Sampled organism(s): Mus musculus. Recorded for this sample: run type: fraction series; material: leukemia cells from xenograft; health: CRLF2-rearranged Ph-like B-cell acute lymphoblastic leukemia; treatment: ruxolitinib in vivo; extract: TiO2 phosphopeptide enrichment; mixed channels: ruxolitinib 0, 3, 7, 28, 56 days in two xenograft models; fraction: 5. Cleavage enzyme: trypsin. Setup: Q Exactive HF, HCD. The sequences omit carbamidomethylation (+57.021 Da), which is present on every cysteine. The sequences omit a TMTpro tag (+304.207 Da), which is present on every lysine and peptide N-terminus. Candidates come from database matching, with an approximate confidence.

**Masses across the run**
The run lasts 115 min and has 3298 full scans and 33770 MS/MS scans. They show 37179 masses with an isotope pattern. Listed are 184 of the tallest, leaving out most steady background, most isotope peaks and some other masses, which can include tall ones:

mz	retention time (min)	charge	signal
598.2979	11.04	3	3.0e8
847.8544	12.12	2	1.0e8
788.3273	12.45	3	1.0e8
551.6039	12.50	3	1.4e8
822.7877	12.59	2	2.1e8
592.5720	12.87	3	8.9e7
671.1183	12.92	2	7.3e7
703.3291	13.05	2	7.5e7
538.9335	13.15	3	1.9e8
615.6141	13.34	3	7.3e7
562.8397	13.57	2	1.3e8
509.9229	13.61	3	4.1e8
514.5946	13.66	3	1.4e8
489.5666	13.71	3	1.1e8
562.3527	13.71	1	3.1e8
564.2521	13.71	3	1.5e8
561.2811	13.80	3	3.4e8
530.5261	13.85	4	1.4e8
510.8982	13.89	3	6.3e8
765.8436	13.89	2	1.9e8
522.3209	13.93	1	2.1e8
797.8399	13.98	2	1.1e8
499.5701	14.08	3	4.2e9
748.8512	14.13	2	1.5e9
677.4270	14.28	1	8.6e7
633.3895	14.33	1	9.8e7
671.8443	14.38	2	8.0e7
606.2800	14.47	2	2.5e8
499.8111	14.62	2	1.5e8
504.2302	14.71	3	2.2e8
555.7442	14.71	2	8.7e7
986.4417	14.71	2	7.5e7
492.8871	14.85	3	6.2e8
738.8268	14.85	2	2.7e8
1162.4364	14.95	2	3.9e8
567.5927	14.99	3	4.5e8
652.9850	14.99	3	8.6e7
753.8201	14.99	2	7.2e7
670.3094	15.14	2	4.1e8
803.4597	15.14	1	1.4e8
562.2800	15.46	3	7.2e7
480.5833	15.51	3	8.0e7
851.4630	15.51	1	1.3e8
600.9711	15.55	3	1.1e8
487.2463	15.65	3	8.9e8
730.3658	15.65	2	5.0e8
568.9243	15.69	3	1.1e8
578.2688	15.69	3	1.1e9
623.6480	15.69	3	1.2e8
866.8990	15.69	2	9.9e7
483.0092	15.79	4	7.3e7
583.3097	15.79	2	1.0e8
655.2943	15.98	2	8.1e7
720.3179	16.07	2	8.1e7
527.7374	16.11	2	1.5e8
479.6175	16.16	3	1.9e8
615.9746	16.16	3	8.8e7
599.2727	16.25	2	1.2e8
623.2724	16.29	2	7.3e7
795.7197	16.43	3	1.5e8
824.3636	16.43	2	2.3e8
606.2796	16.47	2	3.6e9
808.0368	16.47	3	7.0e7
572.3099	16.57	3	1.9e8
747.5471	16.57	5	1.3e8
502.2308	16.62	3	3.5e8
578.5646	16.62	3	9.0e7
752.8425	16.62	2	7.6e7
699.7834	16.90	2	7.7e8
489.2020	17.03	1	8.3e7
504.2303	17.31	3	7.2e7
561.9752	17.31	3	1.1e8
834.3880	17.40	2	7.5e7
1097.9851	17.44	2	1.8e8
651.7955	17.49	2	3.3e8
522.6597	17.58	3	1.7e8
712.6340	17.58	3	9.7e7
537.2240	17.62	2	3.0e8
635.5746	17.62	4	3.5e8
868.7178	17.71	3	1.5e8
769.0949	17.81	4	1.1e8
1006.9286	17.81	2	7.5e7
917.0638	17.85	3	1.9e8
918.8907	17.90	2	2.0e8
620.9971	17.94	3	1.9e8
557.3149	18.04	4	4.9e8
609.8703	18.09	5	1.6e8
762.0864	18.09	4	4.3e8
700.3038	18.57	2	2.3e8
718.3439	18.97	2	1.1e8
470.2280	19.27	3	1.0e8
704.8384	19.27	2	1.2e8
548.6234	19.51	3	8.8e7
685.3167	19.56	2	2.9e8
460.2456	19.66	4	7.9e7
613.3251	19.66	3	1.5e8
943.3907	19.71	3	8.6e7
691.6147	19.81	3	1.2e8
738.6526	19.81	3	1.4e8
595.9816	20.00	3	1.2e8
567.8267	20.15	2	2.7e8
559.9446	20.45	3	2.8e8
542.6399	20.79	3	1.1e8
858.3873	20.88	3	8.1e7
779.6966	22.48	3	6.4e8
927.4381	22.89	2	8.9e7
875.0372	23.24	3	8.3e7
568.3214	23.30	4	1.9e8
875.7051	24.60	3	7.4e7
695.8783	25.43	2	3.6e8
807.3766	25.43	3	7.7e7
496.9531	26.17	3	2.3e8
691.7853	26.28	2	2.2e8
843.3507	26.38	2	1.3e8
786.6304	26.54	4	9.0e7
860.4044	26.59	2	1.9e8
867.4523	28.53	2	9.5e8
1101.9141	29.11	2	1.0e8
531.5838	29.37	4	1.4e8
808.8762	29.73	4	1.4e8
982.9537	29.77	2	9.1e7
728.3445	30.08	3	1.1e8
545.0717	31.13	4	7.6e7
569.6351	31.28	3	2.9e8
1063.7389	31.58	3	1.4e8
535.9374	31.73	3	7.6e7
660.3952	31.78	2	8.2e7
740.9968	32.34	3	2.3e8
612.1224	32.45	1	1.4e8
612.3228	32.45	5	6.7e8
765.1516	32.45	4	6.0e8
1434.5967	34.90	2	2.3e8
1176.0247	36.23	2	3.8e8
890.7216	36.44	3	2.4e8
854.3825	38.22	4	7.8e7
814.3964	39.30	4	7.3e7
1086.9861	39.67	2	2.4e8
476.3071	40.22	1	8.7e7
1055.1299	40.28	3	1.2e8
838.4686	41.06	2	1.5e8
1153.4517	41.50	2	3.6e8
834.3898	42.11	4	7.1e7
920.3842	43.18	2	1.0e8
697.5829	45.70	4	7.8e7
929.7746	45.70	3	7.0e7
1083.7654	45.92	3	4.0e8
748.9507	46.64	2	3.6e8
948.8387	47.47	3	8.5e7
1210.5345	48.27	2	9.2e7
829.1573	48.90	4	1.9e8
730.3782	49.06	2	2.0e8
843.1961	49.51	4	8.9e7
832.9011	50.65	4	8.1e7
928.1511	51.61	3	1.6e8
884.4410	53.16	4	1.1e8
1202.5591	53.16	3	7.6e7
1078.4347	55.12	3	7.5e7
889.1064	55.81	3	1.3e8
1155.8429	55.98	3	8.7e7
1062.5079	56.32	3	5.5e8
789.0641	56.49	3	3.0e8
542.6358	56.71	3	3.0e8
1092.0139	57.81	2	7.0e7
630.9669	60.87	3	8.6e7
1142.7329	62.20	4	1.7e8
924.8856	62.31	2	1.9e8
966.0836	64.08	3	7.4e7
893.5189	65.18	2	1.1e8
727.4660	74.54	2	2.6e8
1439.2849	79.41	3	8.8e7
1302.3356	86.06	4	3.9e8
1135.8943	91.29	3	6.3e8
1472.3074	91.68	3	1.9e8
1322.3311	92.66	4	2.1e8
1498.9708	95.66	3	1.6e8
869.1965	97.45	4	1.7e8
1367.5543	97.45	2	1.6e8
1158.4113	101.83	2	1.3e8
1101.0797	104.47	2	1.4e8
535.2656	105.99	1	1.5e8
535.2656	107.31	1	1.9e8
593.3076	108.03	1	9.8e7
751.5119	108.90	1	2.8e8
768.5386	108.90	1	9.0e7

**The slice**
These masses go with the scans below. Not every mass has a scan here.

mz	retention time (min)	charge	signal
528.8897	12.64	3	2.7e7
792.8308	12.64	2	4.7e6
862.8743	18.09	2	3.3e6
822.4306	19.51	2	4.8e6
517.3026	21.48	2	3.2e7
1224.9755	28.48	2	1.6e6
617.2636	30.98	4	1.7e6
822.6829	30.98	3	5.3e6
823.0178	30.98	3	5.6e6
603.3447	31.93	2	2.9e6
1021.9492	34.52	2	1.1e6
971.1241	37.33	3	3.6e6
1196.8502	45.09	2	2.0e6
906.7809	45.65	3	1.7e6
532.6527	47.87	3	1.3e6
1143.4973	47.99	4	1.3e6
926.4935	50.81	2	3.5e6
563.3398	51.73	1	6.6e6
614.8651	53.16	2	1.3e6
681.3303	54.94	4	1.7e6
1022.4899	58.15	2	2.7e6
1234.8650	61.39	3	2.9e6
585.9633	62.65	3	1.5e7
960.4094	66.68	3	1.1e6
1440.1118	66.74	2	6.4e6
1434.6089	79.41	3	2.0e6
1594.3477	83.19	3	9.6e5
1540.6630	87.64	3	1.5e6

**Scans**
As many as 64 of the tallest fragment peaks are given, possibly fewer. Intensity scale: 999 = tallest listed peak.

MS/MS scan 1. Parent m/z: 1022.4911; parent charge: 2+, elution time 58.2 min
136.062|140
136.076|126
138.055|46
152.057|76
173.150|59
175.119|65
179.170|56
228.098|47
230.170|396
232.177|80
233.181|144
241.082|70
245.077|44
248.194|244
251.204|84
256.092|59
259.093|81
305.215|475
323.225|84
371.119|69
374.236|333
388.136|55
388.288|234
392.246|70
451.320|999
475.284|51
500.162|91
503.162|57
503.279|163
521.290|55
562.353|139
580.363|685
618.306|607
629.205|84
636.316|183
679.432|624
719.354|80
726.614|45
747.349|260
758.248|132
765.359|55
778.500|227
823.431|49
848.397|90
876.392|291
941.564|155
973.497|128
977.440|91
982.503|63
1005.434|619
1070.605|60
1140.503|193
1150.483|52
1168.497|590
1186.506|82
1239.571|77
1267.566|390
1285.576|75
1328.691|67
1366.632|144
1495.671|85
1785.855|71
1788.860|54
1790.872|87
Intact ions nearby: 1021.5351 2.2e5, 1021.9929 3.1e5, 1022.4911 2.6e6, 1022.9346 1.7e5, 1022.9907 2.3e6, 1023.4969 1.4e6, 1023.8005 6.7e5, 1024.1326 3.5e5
Assignment: S(ph)EDEEEYVVEK - near certain, 99%
Interpreted peaks: 136.076 [imm. Y] | 241.082 [int(EE-H2O)] | 245.077 [int(ED)] | 259.093 [int(EE)] | 305.215 [whole tag] | 388.136 [int(EEE)] | 451.320 [y_1] | 503.162 [int(EDEE)] | 503.279 [b_2-H3PO4] | 562.353 [y_2-H2O] | 580.363 [y_2] | 618.306 [b_3-H3PO4] | 679.432 [y_3] | 747.349 [b_4-H3PO4] | 778.500 [y_4] | 876.392 [b_5-H3PO4] | 941.564 [y_5] | 973.497 [precursor-H3PO4++] | 1005.434 [b_6-H3PO4] | 1070.605 [y_6] | 1168.497 [b_7-H3PO4] | 1267.566 [b_8-H3PO4] | 1328.691 [y_8] | 1366.632 [b_9-H3PO4] | 1495.671 [b_10-H3PO4]

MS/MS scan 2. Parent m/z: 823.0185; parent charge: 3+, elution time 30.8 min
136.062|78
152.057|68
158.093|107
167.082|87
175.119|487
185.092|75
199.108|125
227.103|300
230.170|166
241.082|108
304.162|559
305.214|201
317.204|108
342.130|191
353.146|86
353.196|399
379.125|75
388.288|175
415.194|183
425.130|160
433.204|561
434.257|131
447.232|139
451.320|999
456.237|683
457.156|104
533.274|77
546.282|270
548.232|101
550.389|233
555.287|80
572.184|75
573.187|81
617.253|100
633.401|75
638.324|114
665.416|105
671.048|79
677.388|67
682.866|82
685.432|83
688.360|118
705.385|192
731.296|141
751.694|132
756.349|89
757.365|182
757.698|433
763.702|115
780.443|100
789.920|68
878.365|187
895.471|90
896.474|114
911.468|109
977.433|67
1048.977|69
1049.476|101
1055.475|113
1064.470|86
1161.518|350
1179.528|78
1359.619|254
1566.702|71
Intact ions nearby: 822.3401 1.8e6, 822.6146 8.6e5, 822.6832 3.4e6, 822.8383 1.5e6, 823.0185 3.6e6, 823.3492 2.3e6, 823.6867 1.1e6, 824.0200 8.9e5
Assignment: ERDHS(ph)PTPSVFNS(ph)DEER selected as M+1 - very likely, 95%
Interpreted peaks: 158.093 [y_1-NH3] | 167.082 [int(PS-H2O)] | 175.119 [y_1] | 185.092 [int(PS)] | 199.108 [int(PT)] | 304.162 [y_2] | 305.214 [whole tag] | 353.196 [b_3++] | 415.194 [y_3-H2O] | 433.204 [y_3] | 434.257 [b_1] | 456.237 [b_5-H3PO4++] | 548.232 [y_4] | 555.287 [b_7-H3PO4++] | 617.253 [y_5-H3PO4] | 677.388 [a_3] | 688.360 [b_3-NH3] | 705.385 [b_3] | 731.296 [y_6-H3PO4] | 878.365 [y_7-H3PO4] | 911.468 [b_5-H3PO4] | 977.433 [y_8-H3PO4] | 1064.470 [y_9-H3PO4] | 1161.518 [y_10-H3PO4] | 1359.619 [y_12-H3PO4]

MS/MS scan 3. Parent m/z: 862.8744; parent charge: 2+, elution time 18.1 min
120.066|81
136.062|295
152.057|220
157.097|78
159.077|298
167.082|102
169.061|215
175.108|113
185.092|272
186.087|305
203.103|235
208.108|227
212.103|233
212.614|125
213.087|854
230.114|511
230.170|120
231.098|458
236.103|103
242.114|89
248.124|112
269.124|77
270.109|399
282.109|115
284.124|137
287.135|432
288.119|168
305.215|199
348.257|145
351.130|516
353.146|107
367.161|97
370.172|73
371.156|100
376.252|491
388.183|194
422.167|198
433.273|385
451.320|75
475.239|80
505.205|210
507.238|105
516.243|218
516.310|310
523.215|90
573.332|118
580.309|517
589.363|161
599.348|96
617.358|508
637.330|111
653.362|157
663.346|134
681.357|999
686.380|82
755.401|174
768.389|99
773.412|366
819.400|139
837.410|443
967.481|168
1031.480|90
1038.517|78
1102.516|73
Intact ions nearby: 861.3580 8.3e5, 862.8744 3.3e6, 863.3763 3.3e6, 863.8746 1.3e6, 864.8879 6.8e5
Assignment: AGM(ox)TSS(ph)PDATTGQT - very likely, 95%
Interpreted peaks: 120.066 [y_1] | 230.114 [y_2-H2O] | 231.098 [y_2-NH3] | 248.124 [y_2] | 284.124 [int(PDA)] | 287.135 [y_3-H2O] | 288.119 [y_3-NH3] | 305.215 [whole tag] | 348.257 [a_1] | 376.252 [b_1] | 388.183 [y_4-H2O] | 433.273 [b_2] | 507.238 [y_5] | 516.310 [b_3-CH4SO] | 580.309 [b_3] | 617.358 [b_4-CH4SO] | 653.362 [a_4] | 663.346 [b_4-H2O] | 681.357 [b_4] | 768.389 [b_5] | 837.410 [b_6-H3PO4]

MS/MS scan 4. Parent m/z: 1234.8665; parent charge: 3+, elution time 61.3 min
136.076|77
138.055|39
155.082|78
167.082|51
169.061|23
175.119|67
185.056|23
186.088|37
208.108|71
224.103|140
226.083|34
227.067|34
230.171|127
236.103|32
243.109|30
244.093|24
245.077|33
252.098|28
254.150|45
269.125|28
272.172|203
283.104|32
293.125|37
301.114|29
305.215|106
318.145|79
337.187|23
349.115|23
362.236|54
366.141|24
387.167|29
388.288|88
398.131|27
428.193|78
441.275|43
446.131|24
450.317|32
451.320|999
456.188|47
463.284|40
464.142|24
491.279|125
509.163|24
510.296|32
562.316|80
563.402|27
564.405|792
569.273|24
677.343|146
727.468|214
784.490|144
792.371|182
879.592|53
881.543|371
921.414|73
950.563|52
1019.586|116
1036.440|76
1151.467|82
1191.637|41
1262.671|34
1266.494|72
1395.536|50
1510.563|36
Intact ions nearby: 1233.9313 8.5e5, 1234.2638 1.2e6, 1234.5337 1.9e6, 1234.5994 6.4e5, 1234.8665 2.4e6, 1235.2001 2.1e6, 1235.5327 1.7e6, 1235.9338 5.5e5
Assignment: GEADDEDDDEDGQDNQGTLADGSS(ph)PGYLK selected as M+1 - very likely, 95%
Interpreted peaks: 136.076 [imm. Y] | 155.082 [int(PG)] | 186.088 [int(GQ)] | 227.067 [int(DE-H2O)] | 243.109 [int(NQ)] | 244.093 [int(QD)] | 245.077 [int(DE)] | 301.114 [int(DGQ)] | 305.215 [whole tag] | 318.145 [int(PGY)] | 362.236 [b_1] | 441.275 [y_5++] | 451.320 [y_1] | 463.284 [a_2] | 491.279 [b_2] | 562.316 [b_3] | 564.405 [y_2] | 677.343 [b_4] | 727.468 [y_3] | 784.490 [y_4] | 792.371 [b_5] | 881.543 [y_5] | 921.414 [b_6] | 950.563 [y_6-H3PO4] | 1036.440 [b_7] | 1151.467 [b_8] | 1266.494 [b_9] | 1395.536 [b_10] | 1510.563 [b_11]

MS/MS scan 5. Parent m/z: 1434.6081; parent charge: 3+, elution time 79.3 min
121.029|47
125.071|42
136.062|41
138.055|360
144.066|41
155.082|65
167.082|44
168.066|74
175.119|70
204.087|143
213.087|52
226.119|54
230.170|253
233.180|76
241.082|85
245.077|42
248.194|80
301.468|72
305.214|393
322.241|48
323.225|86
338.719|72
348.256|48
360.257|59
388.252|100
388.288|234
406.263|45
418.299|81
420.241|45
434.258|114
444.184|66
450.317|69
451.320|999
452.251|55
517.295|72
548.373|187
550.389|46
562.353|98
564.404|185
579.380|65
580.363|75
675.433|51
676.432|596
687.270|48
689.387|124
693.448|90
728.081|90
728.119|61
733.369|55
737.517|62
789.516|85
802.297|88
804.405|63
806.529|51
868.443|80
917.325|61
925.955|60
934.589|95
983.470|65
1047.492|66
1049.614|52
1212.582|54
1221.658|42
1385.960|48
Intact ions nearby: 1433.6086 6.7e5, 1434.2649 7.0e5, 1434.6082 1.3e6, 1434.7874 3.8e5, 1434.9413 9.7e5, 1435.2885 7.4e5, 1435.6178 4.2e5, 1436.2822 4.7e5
Assignment: MES(ph)EAGADDSAEEGDLLDDDDNEDRGDDQLELK selected as M+2 - likely, 70% or MESEAGADDS(ph)AEEGDLLDDDDNEDRGDDQLELK selected as M+2 - long shot, 15%
Interpreted peaks (first sequence): 305.214 [whole tag] | 444.184 [int(DRGD)] | 451.320 [y_1] | 564.404 [y_2] | 675.433 [y_3-H2O] | 676.432 [y_3-H2O iso1] | 689.387 [y_9++] | 693.448 [y_3] | 806.529 [y_4] | 868.443 [y_12++] | 925.955 [y_13++] | 934.589 [y_5] | 983.470 [y_14++] | 1049.614 [y_6] | 1221.658 [y_8]

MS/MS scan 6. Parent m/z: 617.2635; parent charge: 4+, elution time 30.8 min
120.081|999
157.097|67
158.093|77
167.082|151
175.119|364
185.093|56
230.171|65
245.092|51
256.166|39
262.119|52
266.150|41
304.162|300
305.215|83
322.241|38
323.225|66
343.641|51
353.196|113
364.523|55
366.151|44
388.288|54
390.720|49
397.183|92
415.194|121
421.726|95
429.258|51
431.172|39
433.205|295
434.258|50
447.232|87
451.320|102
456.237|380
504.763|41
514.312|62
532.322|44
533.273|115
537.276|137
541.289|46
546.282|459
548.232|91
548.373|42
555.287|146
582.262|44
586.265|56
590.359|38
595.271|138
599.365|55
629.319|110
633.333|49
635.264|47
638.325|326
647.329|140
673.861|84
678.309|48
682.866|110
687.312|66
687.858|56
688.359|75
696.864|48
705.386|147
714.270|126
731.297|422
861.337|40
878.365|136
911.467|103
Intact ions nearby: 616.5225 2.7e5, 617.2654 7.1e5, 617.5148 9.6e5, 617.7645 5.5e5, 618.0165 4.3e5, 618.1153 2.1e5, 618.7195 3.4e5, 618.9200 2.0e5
Assignment: ERDHS(ph)PTPSVFNS(ph)DEER - near certain, 99%
Interpreted peaks: 120.081 [imm. F] | 157.097 [int(PS-CO)] | 158.093 [y_1-NH3] | 167.082 [int(PS-H2O)] | 175.119 [y_1] | 185.093 [int(PS)] | 262.119 [int(FN)] | 304.162 [y_2] | 305.215 [whole tag] | 353.196 [b_3++] | 366.151 [y_6-H3PO4++] | 415.194 [y_3-H2O] | 421.726 [b_4++] | 433.205 [y_3] | 434.258 [b_1] | 456.237 [b_5-H3PO4++] | 504.763 [b_6-H3PO4++] | 548.232 [y_4] | 555.287 [b_7-H3PO4++] | 590.359 [b_2] | 595.271 [b_7-H2O++] | 647.329 [b_9-H3PO4++] | 687.312 [b_9-H2O++] | 688.359 [b_3-NH3] | 696.864 [b_10-H3PO4++] | 705.386 [b_3] | 731.297 [y_6-H3PO4] | 878.365 [y_7-H3PO4] | 911.467 [b_5-H3PO4]

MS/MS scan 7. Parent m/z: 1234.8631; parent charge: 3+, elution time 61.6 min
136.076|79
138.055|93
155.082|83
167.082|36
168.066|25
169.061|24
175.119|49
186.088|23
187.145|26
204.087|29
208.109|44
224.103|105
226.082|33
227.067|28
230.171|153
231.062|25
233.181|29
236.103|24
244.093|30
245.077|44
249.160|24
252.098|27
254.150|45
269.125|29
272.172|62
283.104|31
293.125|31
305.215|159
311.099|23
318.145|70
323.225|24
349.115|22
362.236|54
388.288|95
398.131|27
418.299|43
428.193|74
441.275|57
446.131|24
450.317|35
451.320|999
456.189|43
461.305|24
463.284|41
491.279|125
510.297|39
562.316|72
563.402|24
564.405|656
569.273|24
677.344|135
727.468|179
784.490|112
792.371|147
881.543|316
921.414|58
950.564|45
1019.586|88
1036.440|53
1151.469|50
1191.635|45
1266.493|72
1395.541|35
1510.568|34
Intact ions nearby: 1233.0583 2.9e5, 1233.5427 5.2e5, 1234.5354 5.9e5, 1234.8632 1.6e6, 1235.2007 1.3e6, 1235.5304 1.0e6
Assignment: GEADDEDDDEDGQDNQGTLADGSS(ph)PGYLK selected as M+1 - very likely, 95%
Interpreted peaks: 136.076 [imm. Y] | 155.082 [int(PG)] | 186.088 [int(GQ)] | 227.067 [int(DE-H2O)] | 231.062 [int(DD)] | 244.093 [int(QD)] | 245.077 [int(DE)] | 305.215 [whole tag] | 318.145 [int(PGY)] | 362.236 [b_1] | 441.275 [y_5++] | 451.320 [y_1] | 463.284 [a_2] | 491.279 [b_2] | 562.316 [b_3] | 564.405 [y_2] | 677.344 [b_4] | 727.468 [y_3] | 784.490 [y_4] | 792.371 [b_5] | 881.543 [y_5] | 921.414 [b_6] | 950.564 [y_6-H3PO4] | 1036.440 [b_7] | 1151.469 [b_8] | 1266.493 [b_9] | 1395.541 [b_10] | 1510.568 [b_11]

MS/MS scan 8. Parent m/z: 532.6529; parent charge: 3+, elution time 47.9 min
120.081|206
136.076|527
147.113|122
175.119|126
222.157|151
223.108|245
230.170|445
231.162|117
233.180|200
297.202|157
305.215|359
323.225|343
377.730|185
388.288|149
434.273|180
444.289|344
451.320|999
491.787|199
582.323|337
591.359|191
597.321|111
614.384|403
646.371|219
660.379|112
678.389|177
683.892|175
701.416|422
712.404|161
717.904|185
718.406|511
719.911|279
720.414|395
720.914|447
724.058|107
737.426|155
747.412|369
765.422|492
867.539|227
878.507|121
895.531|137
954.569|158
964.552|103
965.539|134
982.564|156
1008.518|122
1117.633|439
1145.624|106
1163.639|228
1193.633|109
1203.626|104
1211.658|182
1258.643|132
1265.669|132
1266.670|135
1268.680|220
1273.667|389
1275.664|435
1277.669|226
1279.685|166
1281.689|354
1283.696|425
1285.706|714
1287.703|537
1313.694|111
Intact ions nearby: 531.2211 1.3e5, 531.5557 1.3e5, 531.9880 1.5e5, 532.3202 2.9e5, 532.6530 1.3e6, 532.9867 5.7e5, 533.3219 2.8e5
Assignment: RFSSLSYK - very likely, 95%
Interpreted peaks: 120.081 [imm. F] | 136.076 [imm. Y] | 231.162 [b_1++] | 305.215 [whole tag] | 451.320 [y_1] | 491.787 [b_6++] | 591.359 [b_2-NH3] | 614.384 [y_2] | 678.389 [b_3-NH3] | 701.416 [y_3] | 765.422 [b_4-NH3] | 867.539 [a_5] | 878.507 [b_5-NH3] | 895.531 [b_5] | 954.569 [a_6] | 964.552 [b_6-H2O] | 965.539 [b_6-NH3] | 982.564 [b_6] | 1117.633 [a_7] | 1145.624 [b_7]

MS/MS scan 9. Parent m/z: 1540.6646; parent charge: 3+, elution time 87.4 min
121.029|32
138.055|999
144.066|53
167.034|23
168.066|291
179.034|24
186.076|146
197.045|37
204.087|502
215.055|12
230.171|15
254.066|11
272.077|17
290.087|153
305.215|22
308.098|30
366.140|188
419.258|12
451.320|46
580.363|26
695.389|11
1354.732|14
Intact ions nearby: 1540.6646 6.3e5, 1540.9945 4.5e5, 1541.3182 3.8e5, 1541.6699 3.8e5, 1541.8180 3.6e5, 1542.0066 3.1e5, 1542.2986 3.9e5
Assignment: no confident match

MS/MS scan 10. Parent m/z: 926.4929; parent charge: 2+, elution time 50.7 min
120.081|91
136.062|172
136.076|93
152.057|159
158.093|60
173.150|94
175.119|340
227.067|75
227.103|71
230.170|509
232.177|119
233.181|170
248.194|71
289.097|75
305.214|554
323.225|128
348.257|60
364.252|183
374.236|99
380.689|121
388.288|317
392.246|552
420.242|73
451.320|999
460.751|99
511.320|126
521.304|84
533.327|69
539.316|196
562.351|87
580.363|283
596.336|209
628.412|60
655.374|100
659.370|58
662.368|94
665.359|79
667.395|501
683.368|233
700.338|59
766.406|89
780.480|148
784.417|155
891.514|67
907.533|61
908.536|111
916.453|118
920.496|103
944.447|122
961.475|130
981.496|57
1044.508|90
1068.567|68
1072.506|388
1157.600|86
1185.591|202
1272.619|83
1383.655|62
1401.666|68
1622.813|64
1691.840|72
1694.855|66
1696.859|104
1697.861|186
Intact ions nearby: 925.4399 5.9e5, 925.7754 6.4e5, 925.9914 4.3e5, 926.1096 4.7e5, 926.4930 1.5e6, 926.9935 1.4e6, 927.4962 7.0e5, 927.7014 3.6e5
Assignment: SFGSTCQLSEK - near certain, 99%
Interpreted peaks: 120.081 [imm. F] | 289.097 [int(CQ)] | 305.214 [whole tag] | 364.252 [a_1] | 392.246 [b_1] | 451.320 [y_1] | 511.320 [a_2] | 521.304 [b_2-H2O] | 539.316 [b_2] | 562.351 [y_2-H2O] | 580.363 [y_2] | 596.336 [b_3] | 655.374 [a_4] | 665.359 [b_4-H2O] | 667.395 [y_3] | 683.368 [b_4] | 766.406 [b_5-H2O] | 780.480 [y_4] | 784.417 [b_5] | 891.514 [y_5-NH3] | 908.536 [y_5] | 916.453 [a_6] | 944.447 [b_6] | 1044.508 [a_7] | 1068.567 [y_6] | 1072.506 [b_7] | 1157.600 [a_8] | 1185.591 [b_8] | 1272.619 [b_9] | 1383.655 [b_10-H2O] | 1401.666 [b_10]

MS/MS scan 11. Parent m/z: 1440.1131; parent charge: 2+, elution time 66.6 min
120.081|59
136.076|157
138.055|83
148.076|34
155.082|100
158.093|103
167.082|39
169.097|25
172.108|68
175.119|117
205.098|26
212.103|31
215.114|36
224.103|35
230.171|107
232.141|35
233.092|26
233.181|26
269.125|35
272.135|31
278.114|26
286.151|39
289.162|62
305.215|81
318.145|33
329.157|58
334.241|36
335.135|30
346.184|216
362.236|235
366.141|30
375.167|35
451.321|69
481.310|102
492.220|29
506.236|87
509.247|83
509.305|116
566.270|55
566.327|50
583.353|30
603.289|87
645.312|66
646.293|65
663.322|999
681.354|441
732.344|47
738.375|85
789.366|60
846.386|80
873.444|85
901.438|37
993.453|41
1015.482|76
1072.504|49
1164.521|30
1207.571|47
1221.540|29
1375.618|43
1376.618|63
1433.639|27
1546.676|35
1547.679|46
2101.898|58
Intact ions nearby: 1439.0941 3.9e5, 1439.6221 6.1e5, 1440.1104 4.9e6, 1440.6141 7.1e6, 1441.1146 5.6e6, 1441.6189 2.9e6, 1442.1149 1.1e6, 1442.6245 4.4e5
Assignment: GFGDGYNGYGGGPGGGNFGGS(ph)PGYGGGR - near certain, 99%
Interpreted peaks: 120.081 [imm. F] | 136.076 [imm. Y] | 155.082 [int(GP)] | 158.093 [y_1-NH3] | 175.119 [y_1] | 205.098 [int(FG)] | 212.103 [int(GGP)] | 215.114 [y_2-NH3] | 232.141 [y_2] | 269.125 [int(GGGP)] | 272.135 [y_3-NH3] | 278.114 [int(YN)] | 289.162 [y_3] | 305.215 [whole tag] | 318.145 [int(PGY)] | 329.157 [y_4-NH3] | 334.241 [a_1] | 335.135 [int(GYN)] | 346.184 [y_4] | 362.236 [b_1] | 375.167 [int(PGYG)] | 481.310 [a_2] | 492.220 [y_5-NH3] | 509.247 [y_5] | 509.305 [b_2] | 566.270 [y_6] | 566.327 [b_3] | 646.293 [y_7-NH3] | 663.322 [y_7] | 681.354 [b_4] | 732.344 [y_8-H3PO4] | 738.375 [b_5] | 789.366 [y_9-H3PO4] | 846.386 [y_10-H3PO4] | 873.444 [a_6] | 901.438 [b_6] | 993.453 [y_11-H3PO4] | 1015.482 [b_7] | 1072.504 [b_8] | 1164.521 [y_13-H3PO4] | 1221.540 [y_14-H3PO4] | 1375.618 [y_16-H3PO4] | 1376.618 [y_16-H3PO4 iso1] | 1546.676 [y_19-H3PO4] | 1547.679 [y_19-H3PO4 iso1]

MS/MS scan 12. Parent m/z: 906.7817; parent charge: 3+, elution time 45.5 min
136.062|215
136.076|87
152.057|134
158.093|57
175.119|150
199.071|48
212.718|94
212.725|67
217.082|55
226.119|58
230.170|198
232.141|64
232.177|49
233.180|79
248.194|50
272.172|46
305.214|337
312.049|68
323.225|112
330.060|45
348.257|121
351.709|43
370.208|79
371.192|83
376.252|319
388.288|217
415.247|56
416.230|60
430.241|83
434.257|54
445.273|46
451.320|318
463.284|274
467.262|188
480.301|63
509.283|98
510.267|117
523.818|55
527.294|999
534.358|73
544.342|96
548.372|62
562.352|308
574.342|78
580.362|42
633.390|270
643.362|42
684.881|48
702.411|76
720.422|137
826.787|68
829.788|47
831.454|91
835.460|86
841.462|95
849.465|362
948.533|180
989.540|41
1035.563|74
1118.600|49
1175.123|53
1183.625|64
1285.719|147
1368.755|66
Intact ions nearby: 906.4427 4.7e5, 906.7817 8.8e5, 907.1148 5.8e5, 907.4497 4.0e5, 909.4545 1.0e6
Assignment: ASVASEVSTTS(ph)S(ph)TSKPPTGR - long shot, 30% or ASVASEVST(ph)TSS(ph)TSKPPTGR - long shot, 15% or ASVASEVSTT(ph)S(ph)STSKPPTGR - long shot, 10% or ASVASEVST(ph)TS(ph)STSKPPTGR - long shot, 10%
Interpreted peaks (first sequence): 158.093 [y_1-NH3] | 175.119 [y_1] | 199.071 [int(SE-H2O)] | 217.082 [int(SE)] | 232.141 [y_2] | 305.214 [whole tag] | 348.257 [a_1] | 376.252 [b_1] | 430.241 [y_4] | 445.273 [b_2-H2O] | 463.284 [b_2] | 480.301 [y_6++] | 509.283 [y_5-H2O] | 510.267 [y_5-NH3] | 523.818 [y_7++] | 527.294 [y_5] | 534.358 [a_3] | 544.342 [b_3-H2O] | 562.352 [b_3] | 574.342 [y_8++] | 633.390 [b_4] | 702.411 [b_5-H2O] | 720.422 [b_5] | 831.454 [b_6-H2O] | 849.465 [b_6] | 948.533 [b_7] | 1035.563 [b_8] | 1118.600 [b_9-H2O]

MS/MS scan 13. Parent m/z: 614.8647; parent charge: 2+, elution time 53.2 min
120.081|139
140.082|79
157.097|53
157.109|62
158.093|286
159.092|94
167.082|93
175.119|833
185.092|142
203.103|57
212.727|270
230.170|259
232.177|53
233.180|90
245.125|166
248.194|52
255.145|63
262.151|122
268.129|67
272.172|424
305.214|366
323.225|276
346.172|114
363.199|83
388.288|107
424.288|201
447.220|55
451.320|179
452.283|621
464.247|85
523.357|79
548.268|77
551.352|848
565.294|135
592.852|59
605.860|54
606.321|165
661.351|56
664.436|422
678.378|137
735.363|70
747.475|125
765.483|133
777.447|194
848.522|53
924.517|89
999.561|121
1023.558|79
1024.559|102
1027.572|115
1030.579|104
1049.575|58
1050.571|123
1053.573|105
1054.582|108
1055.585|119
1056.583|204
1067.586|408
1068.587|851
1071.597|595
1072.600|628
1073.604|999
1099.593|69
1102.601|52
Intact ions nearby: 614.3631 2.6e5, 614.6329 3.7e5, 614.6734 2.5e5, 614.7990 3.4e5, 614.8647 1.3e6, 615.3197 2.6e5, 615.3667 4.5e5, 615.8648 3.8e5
Assignment: FVITTTSR - near certain, 99%
Interpreted peaks: 120.081 [imm. F] | 157.109 [y_1-H2O] | 158.093 [y_1-NH3] | 175.119 [y_1] | 245.125 [y_2-NH3] | 262.151 [y_2] | 305.214 [whole tag] | 346.172 [y_3-NH3] | 363.199 [y_3] | 424.288 [a_1] | 447.220 [y_4-NH3] | 452.283 [b_1] | 464.247 [y_4] | 523.357 [a_2] | 548.268 [y_5-NH3] | 551.352 [b_2] | 565.294 [y_5] | 605.860 [precursor-H2O++] | 661.351 [y_6-NH3] | 664.436 [b_3] | 678.378 [y_6] | 747.475 [b_4-H2O] | 765.483 [b_4] | 777.447 [y_7] | 848.522 [b_5-H2O]

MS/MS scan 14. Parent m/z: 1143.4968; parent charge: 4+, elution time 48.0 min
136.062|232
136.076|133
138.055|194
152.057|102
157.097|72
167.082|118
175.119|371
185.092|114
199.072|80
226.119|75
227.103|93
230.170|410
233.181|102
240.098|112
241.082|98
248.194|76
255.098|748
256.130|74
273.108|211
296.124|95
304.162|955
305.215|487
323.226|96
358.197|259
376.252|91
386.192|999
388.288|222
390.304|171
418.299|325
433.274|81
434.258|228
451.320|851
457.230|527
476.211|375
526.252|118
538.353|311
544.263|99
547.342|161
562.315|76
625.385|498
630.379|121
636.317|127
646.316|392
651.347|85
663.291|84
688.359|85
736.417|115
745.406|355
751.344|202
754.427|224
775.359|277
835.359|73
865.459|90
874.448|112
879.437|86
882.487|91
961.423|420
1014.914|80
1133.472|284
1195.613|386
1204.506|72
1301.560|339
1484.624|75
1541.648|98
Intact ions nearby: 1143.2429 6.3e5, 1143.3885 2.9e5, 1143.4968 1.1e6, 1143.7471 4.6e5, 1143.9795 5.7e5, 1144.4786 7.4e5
Assignment: IET(ph)DEES(ph)CDNAHGDADQPARDSQPSALPSEQESSK selected as M+2 - toss-up, 50% or IET(ph)DEESCDNAHGDADQPARDS(ph)QPSALPSEQESSK selected as M+2 - long shot, 20% or IET(ph)DEESCDNAHGDADQPARDSQPS(ph)ALPSEQESSK selected as M+2 - long shot, 20%
Interpreted peaks (first sequence): 256.130 [int(PSA)] | 305.215 [whole tag] | 390.304 [a_1] | 418.299 [b_1] | 451.320 [y_1] | 538.353 [y_2] | 547.342 [b_2] | 625.385 [y_3] | 630.379 [b_3-H3PO4] | 736.417 [y_4-H2O] | 745.406 [b_4-H3PO4] | 754.427 [y_4] | 865.459 [y_5-NH3] | 874.448 [b_5-H3PO4] | 882.487 [y_5] | 1195.613 [y_8]

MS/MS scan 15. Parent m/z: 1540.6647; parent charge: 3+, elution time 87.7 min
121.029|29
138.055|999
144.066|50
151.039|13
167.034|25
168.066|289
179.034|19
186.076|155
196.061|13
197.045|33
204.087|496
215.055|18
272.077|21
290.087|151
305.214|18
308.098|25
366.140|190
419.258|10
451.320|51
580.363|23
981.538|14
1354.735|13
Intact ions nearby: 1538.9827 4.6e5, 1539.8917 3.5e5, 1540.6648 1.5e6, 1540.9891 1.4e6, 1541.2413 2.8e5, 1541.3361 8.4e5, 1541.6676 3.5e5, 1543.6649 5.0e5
Assignment: unknown

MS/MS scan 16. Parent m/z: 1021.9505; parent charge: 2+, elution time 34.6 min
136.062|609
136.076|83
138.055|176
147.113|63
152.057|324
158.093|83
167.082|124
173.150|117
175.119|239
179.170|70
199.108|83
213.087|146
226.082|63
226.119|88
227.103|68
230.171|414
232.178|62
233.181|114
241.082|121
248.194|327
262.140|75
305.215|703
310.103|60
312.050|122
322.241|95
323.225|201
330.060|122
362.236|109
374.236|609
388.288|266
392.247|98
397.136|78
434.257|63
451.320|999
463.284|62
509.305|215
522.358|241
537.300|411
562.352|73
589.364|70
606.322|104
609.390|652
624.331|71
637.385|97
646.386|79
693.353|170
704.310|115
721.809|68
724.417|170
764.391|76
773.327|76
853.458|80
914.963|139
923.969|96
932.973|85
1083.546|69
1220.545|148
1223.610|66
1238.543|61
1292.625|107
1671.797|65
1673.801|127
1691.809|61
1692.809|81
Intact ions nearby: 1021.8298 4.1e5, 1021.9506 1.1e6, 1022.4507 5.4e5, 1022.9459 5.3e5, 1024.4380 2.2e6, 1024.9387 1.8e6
Assignment: S(ph)YSS(ph)ATEEDSAK - likely, 75% or SYS(ph)S(ph)ATEEDSAK - long shot, 20%
Interpreted peaks (first sequence): 136.076 [imm. Y] | 305.215 [whole tag] | 451.320 [y_1] | 522.358 [y_2] | 537.300 [b_2-H3PO4] | 609.390 [y_3] | 624.331 [b_3-H3PO4] | 724.417 [y_4] | 853.458 [y_5] | 1083.546 [y_7] | 1223.610 [y_9-H3PO4]

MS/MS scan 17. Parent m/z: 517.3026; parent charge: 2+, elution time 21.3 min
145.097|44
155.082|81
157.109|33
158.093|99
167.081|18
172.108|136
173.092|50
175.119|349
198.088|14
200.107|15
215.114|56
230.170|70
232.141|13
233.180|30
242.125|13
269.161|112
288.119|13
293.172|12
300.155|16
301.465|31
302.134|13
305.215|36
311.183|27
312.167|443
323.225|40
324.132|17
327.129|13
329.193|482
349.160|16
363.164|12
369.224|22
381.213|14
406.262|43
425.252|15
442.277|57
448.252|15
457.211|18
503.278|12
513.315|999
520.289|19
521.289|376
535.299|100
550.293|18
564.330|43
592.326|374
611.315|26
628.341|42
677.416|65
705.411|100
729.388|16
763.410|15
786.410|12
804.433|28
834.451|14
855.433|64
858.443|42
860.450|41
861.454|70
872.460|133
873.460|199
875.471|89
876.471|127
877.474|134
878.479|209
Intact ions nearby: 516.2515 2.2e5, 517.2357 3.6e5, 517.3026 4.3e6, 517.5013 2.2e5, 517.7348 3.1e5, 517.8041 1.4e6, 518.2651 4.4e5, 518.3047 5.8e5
Assignment: TDAIPGR - near certain, 99%
Interpreted peaks: 155.082 [int(PG)] | 157.109 [y_1-H2O] | 158.093 [y_1-NH3] | 175.119 [y_1] | 215.114 [y_2-NH3] | 232.141 [y_2] | 300.155 [int(DAI)] | 305.215 [whole tag] | 311.183 [y_3-H2O] | 312.167 [y_3-NH3] | 329.193 [y_3] | 406.262 [b_1] | 425.252 [y_4-NH3] | 442.277 [y_4] | 503.278 [b_2-H2O] | 513.315 [y_5] | 521.289 [b_2] | 564.330 [a_3] | 592.326 [b_3] | 611.315 [y_6-NH3] | 628.341 [y_6] | 677.416 [a_4] | 705.411 [b_4]

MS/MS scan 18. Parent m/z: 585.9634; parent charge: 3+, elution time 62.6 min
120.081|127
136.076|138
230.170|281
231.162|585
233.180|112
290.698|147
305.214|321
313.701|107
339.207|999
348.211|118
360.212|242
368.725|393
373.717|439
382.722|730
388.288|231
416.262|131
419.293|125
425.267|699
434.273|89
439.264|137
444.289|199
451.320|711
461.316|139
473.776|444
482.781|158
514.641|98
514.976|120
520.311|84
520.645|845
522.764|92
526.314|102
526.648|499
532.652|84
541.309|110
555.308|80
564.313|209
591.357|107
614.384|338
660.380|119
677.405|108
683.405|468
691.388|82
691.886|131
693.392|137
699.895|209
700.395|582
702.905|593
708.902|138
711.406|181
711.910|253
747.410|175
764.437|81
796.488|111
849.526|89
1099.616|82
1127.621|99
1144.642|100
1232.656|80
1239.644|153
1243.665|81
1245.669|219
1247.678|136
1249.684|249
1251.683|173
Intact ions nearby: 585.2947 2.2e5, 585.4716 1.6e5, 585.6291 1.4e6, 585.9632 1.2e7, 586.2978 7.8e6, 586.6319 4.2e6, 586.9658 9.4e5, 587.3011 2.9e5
Compared with scan 8, this peptide measures about 159.93 Da heavier. Shared peaks include scan 8's b_1++, y_1 and y_2.
Assignment: RFS(ph)SLS(ph)YK - likely, 70% or RFSS(ph)LS(ph)YK - long shot, 25%
Interpreted peaks (first sequence): 120.081 [imm. F] | 136.076 [imm. Y] | 231.162 [b_1++] | 305.214 [whole tag] | 339.207 [b_3-H3PO4++] | 382.722 [b_4-H3PO4++] | 439.264 [b_5-H3PO4++] | 451.320 [y_1] | 461.316 [b_1] | 522.764 [b_6-H3PO4++] | 591.357 [b_2-NH3] | 614.384 [y_2] | 677.405 [b_3-H3PO4] | 683.405 [y_3-H3PO4] | 764.437 [b_4-H3PO4] | 796.488 [y_4-H3PO4]

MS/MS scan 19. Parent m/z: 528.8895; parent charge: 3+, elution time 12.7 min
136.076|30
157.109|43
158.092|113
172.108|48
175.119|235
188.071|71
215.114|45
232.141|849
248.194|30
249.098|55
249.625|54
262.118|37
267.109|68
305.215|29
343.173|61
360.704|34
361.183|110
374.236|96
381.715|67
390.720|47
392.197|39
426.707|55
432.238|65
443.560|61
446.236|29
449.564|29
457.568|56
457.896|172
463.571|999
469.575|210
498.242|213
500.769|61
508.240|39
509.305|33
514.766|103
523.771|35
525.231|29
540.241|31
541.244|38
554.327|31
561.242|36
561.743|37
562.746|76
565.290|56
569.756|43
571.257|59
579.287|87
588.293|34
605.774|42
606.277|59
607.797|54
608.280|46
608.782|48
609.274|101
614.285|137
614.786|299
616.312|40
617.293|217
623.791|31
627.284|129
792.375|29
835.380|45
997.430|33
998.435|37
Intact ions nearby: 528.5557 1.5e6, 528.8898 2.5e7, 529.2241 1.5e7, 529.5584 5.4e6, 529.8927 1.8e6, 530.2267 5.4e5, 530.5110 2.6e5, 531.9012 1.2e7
Assignment: S(ph)YS(ph)REHEGR - very likely, 90%
Interpreted peaks: 136.076 [imm. Y] | 157.109 [y_1-H2O] | 158.092 [y_1-NH3] | 175.119 [y_1] | 215.114 [y_2-NH3] | 232.141 [y_2] | 249.625 [y_4++] | 305.215 [whole tag] | 343.173 [y_3-H2O] | 361.183 [y_3] | 392.197 [y_6++] | 426.707 [y_7-H3PO4++] | 498.242 [y_4] | 508.240 [y_8-H3PO4++] | 609.274 [y_5-H2O] | 627.284 [y_5]

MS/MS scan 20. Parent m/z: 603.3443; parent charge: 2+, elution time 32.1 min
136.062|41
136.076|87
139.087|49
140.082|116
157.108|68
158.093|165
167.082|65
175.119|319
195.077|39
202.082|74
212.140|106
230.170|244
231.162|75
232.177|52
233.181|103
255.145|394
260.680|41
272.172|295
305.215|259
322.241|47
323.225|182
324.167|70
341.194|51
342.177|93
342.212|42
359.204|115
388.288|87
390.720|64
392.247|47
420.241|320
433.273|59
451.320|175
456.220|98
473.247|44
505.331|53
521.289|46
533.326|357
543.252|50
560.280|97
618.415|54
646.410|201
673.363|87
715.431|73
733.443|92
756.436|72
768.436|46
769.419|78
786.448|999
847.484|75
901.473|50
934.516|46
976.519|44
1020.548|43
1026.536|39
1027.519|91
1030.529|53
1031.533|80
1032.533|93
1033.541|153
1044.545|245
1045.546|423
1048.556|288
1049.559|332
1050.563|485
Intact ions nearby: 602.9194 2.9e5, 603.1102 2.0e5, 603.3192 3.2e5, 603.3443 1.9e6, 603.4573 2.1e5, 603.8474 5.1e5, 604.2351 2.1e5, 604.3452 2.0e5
Assignment: DLISNSPR - near certain, 99%
Interpreted peaks: 157.108 [y_1-H2O] | 158.093 [y_1-NH3] | 175.119 [y_1] | 202.082 [int(SN)] | 255.145 [y_2-NH3] | 272.172 [y_2] | 305.215 [whole tag] | 341.194 [y_3-H2O] | 342.177 [y_3-NH3] | 359.204 [y_3] | 392.247 [a_1] | 420.241 [b_1] | 456.220 [y_4-NH3] | 473.247 [y_4] | 505.331 [a_2] | 533.326 [b_2] | 543.252 [y_5-NH3] | 560.280 [y_5] | 618.415 [a_3] | 646.410 [b_3] | 673.363 [y_6] | 715.431 [b_4-H2O] | 733.443 [b_4] | 768.436 [y_7-H2O] | 769.419 [y_7-NH3] | 786.448 [y_7] | 847.484 [b_5] | 934.516 [b_6]

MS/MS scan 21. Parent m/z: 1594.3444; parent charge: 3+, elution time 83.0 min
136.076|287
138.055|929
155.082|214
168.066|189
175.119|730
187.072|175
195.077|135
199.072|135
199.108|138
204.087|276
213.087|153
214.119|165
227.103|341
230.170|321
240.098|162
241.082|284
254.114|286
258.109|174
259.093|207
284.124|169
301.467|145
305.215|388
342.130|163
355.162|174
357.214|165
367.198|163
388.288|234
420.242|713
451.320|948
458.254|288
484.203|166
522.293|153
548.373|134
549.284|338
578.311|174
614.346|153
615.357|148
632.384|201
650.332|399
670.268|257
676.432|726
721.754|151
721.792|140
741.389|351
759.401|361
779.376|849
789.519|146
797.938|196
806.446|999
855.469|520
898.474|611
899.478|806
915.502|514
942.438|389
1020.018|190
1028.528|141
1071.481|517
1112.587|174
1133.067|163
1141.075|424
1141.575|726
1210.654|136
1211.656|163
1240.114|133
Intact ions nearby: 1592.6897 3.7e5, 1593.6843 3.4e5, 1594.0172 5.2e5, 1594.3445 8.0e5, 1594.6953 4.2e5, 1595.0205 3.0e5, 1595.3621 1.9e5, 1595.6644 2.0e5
Assignment: DETEYEYS(ph)GS(ph)EEEEEEVPEQEGEPSSIVNVPGESTLRR selected as M+2 - toss-up, 40% or DETEYEY(ph)S(ph)GSEEEEEEVPEQEGEPSSIVNVPGESTLRR selected as M+2 - long shot, 20% or DETEYEY(ph)SGS(ph)EEEEEEVPEQEGEPSSIVNVPGESTLRR selected as M+2 - long shot, 15% or DETEYEY(ph)S(ph)GSEEEEEEVPEQ(deam)EGEPSSIVNVPGESTLRR selected as M+1 - long shot, 10%
Interpreted peaks (first sequence): 136.076 [imm. Y] | 155.082 [int(PG)] | 175.119 [y_1] | 187.072 [int(EG)] | 199.108 [int(PE-CO)] | 214.119 [int(VN)] | 227.103 [int(PE)] | 240.098 [int(EQ-H2O)] | 241.082 [int(EE-H2O)] | 258.109 [int(EQ)] | 259.093 [int(EE)] | 284.124 [int(GEP)] | 305.215 [whole tag] | 355.162 [int(PEQ)] | 420.242 [b_1] | 458.254 [y_8++] | 484.203 [int(PEQE)] | 549.284 [b_2] | 614.346 [y_11++] | 615.357 [y_5-NH3] | 632.384 [y_5] | 650.332 [b_3] | 670.268 [int(PEQEGE)] | 779.376 [b_4] | 797.938 [y_15-NH3++] | 806.446 [y_15++] | 898.474 [y_8-NH3] | 899.478 [y_17++] | 915.502 [y_8] | 942.438 [b_5] | 1071.481 [b_6] | 1141.075 [y_21++] | 1141.575 [y_21++ iso1] | 1210.654 [y_11-NH3] | 1211.656 [y_11-NH3 iso1]

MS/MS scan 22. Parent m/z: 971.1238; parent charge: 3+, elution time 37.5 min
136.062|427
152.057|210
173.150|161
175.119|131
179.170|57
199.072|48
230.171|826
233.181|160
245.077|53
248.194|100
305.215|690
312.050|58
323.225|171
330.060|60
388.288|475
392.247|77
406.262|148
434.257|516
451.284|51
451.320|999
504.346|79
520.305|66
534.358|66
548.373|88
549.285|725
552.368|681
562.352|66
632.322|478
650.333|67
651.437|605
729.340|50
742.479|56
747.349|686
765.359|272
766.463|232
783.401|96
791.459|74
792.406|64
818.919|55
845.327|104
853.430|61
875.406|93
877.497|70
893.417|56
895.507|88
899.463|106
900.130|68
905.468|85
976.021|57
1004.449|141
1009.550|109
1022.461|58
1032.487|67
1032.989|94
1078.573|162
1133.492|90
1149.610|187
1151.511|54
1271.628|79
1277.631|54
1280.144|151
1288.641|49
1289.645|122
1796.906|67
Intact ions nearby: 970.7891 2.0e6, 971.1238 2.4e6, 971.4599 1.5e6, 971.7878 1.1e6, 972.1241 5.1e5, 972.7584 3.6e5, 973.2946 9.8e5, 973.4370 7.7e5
Assignment: EDT(ph)DQEEKAS(ph)NEDVTK selected as M+1 - near certain, 99%
Interpreted peaks: 245.077 [int(ED)] | 305.215 [whole tag] | 406.262 [a_1] | 434.257 [b_1] | 451.320 [y_1] | 504.346 [int(KA)] | 534.358 [y_2-H2O] | 549.285 [b_2] | 552.368 [y_2] | 562.352 [int(EK)] | 632.322 [b_3-H3PO4] | 651.437 [y_3] | 747.349 [b_4-H3PO4] | 766.463 [y_4] | 783.401 [b_8-H3PO4++] | 791.459 [y_9-H3PO4++] | 818.919 [b_9-H3PO4++] | 845.327 [b_4] | 875.406 [b_5-H3PO4] | 877.497 [y_5-H2O] | 895.507 [y_5] | 1004.449 [b_6-H3PO4] | 1009.550 [y_6] | 1078.573 [y_7-H3PO4] | 1133.492 [b_7-H3PO4] | 1149.610 [y_8-H3PO4]

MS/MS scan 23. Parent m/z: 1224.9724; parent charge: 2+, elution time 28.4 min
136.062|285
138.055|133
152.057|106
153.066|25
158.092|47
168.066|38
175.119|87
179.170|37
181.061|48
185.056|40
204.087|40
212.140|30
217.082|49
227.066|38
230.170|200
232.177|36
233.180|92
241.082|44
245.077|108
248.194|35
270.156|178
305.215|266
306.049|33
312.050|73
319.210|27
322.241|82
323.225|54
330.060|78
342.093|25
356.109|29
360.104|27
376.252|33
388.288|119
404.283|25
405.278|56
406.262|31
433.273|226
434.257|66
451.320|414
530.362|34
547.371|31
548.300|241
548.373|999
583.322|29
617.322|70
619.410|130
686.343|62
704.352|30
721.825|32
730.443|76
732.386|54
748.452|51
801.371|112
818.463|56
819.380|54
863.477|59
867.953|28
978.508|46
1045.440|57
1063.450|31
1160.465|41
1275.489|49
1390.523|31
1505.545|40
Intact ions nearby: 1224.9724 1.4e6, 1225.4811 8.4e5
Assignment: QES(ph)S(ph)DDDDDDDEAPK - very likely, 90%
Interpreted peaks: 305.215 [whole tag] | 342.093 [int(DDE-H2O)] | 360.104 [int(DDE)] | 405.278 [a_1] | 433.273 [b_1] | 451.320 [y_1] | 530.362 [y_2-H2O] | 548.373 [y_2] | 619.410 [y_3] | 730.443 [y_4-H2O] | 748.452 [y_4] | 863.477 [y_5] | 978.508 [y_6]

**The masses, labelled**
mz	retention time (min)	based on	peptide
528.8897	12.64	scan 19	S(ph)YS(ph)REHEGR
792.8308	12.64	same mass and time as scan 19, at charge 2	S(ph)YS(ph)REHEGR
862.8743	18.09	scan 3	AGM(ox)TSS(ph)PDATTGQT
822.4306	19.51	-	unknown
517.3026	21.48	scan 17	TDAIPGR
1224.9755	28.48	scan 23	QES(ph)S(ph)DDDDDDDEAPK
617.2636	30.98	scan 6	ERDHS(ph)PTPSVFNS(ph)DEER
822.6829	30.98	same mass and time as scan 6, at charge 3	ERDHS(ph)PTPSVFNS(ph)DEER
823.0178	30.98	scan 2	ERDHS(ph)PTPSVFNS(ph)DEER selected as M+1
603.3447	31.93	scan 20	DLISNSPR
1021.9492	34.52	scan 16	S(ph)YSS(ph)ATEEDSAK (site uncertain)
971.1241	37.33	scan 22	EDT(ph)DQEEKAS(ph)NEDVTK selected as M+1
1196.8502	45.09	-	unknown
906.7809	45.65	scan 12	ASVASEVSTTS(ph)S(ph)TSKPPTGR (only a guess)
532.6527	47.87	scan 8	RFSSLSYK
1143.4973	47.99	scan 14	IET(ph)DEES(ph)CDNAHGDADQPARDSQPSALPSEQESSK selected as M+2 (site uncertain)
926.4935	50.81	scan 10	SFGSTCQLSEK
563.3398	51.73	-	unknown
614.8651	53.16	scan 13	FVITTTSR
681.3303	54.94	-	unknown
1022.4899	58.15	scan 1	S(ph)EDEEEYVVEK
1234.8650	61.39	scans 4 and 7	GEADDEDDDEDGQDNQGTLADGSS(ph)PGYLK selected as M+1
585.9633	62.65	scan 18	RFS(ph)SLS(ph)YK (site uncertain)
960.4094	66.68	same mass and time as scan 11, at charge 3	GFGDGYNGYGGGPGGGNFGGS(ph)PGYGGGR
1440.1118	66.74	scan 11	GFGDGYNGYGGGPGGGNFGGS(ph)PGYGGGR
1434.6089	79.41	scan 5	MES(ph)EAGADDSAEEGDLLDDDDNEDRGDDQLELK selected as M+2 (site uncertain)
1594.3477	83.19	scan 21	DETEYEYS(ph)GS(ph)EEEEEEVPEQEGEPSSIVNVPGESTLRR selected as M+2 (modification uncertain)
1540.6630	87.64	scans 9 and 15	unknown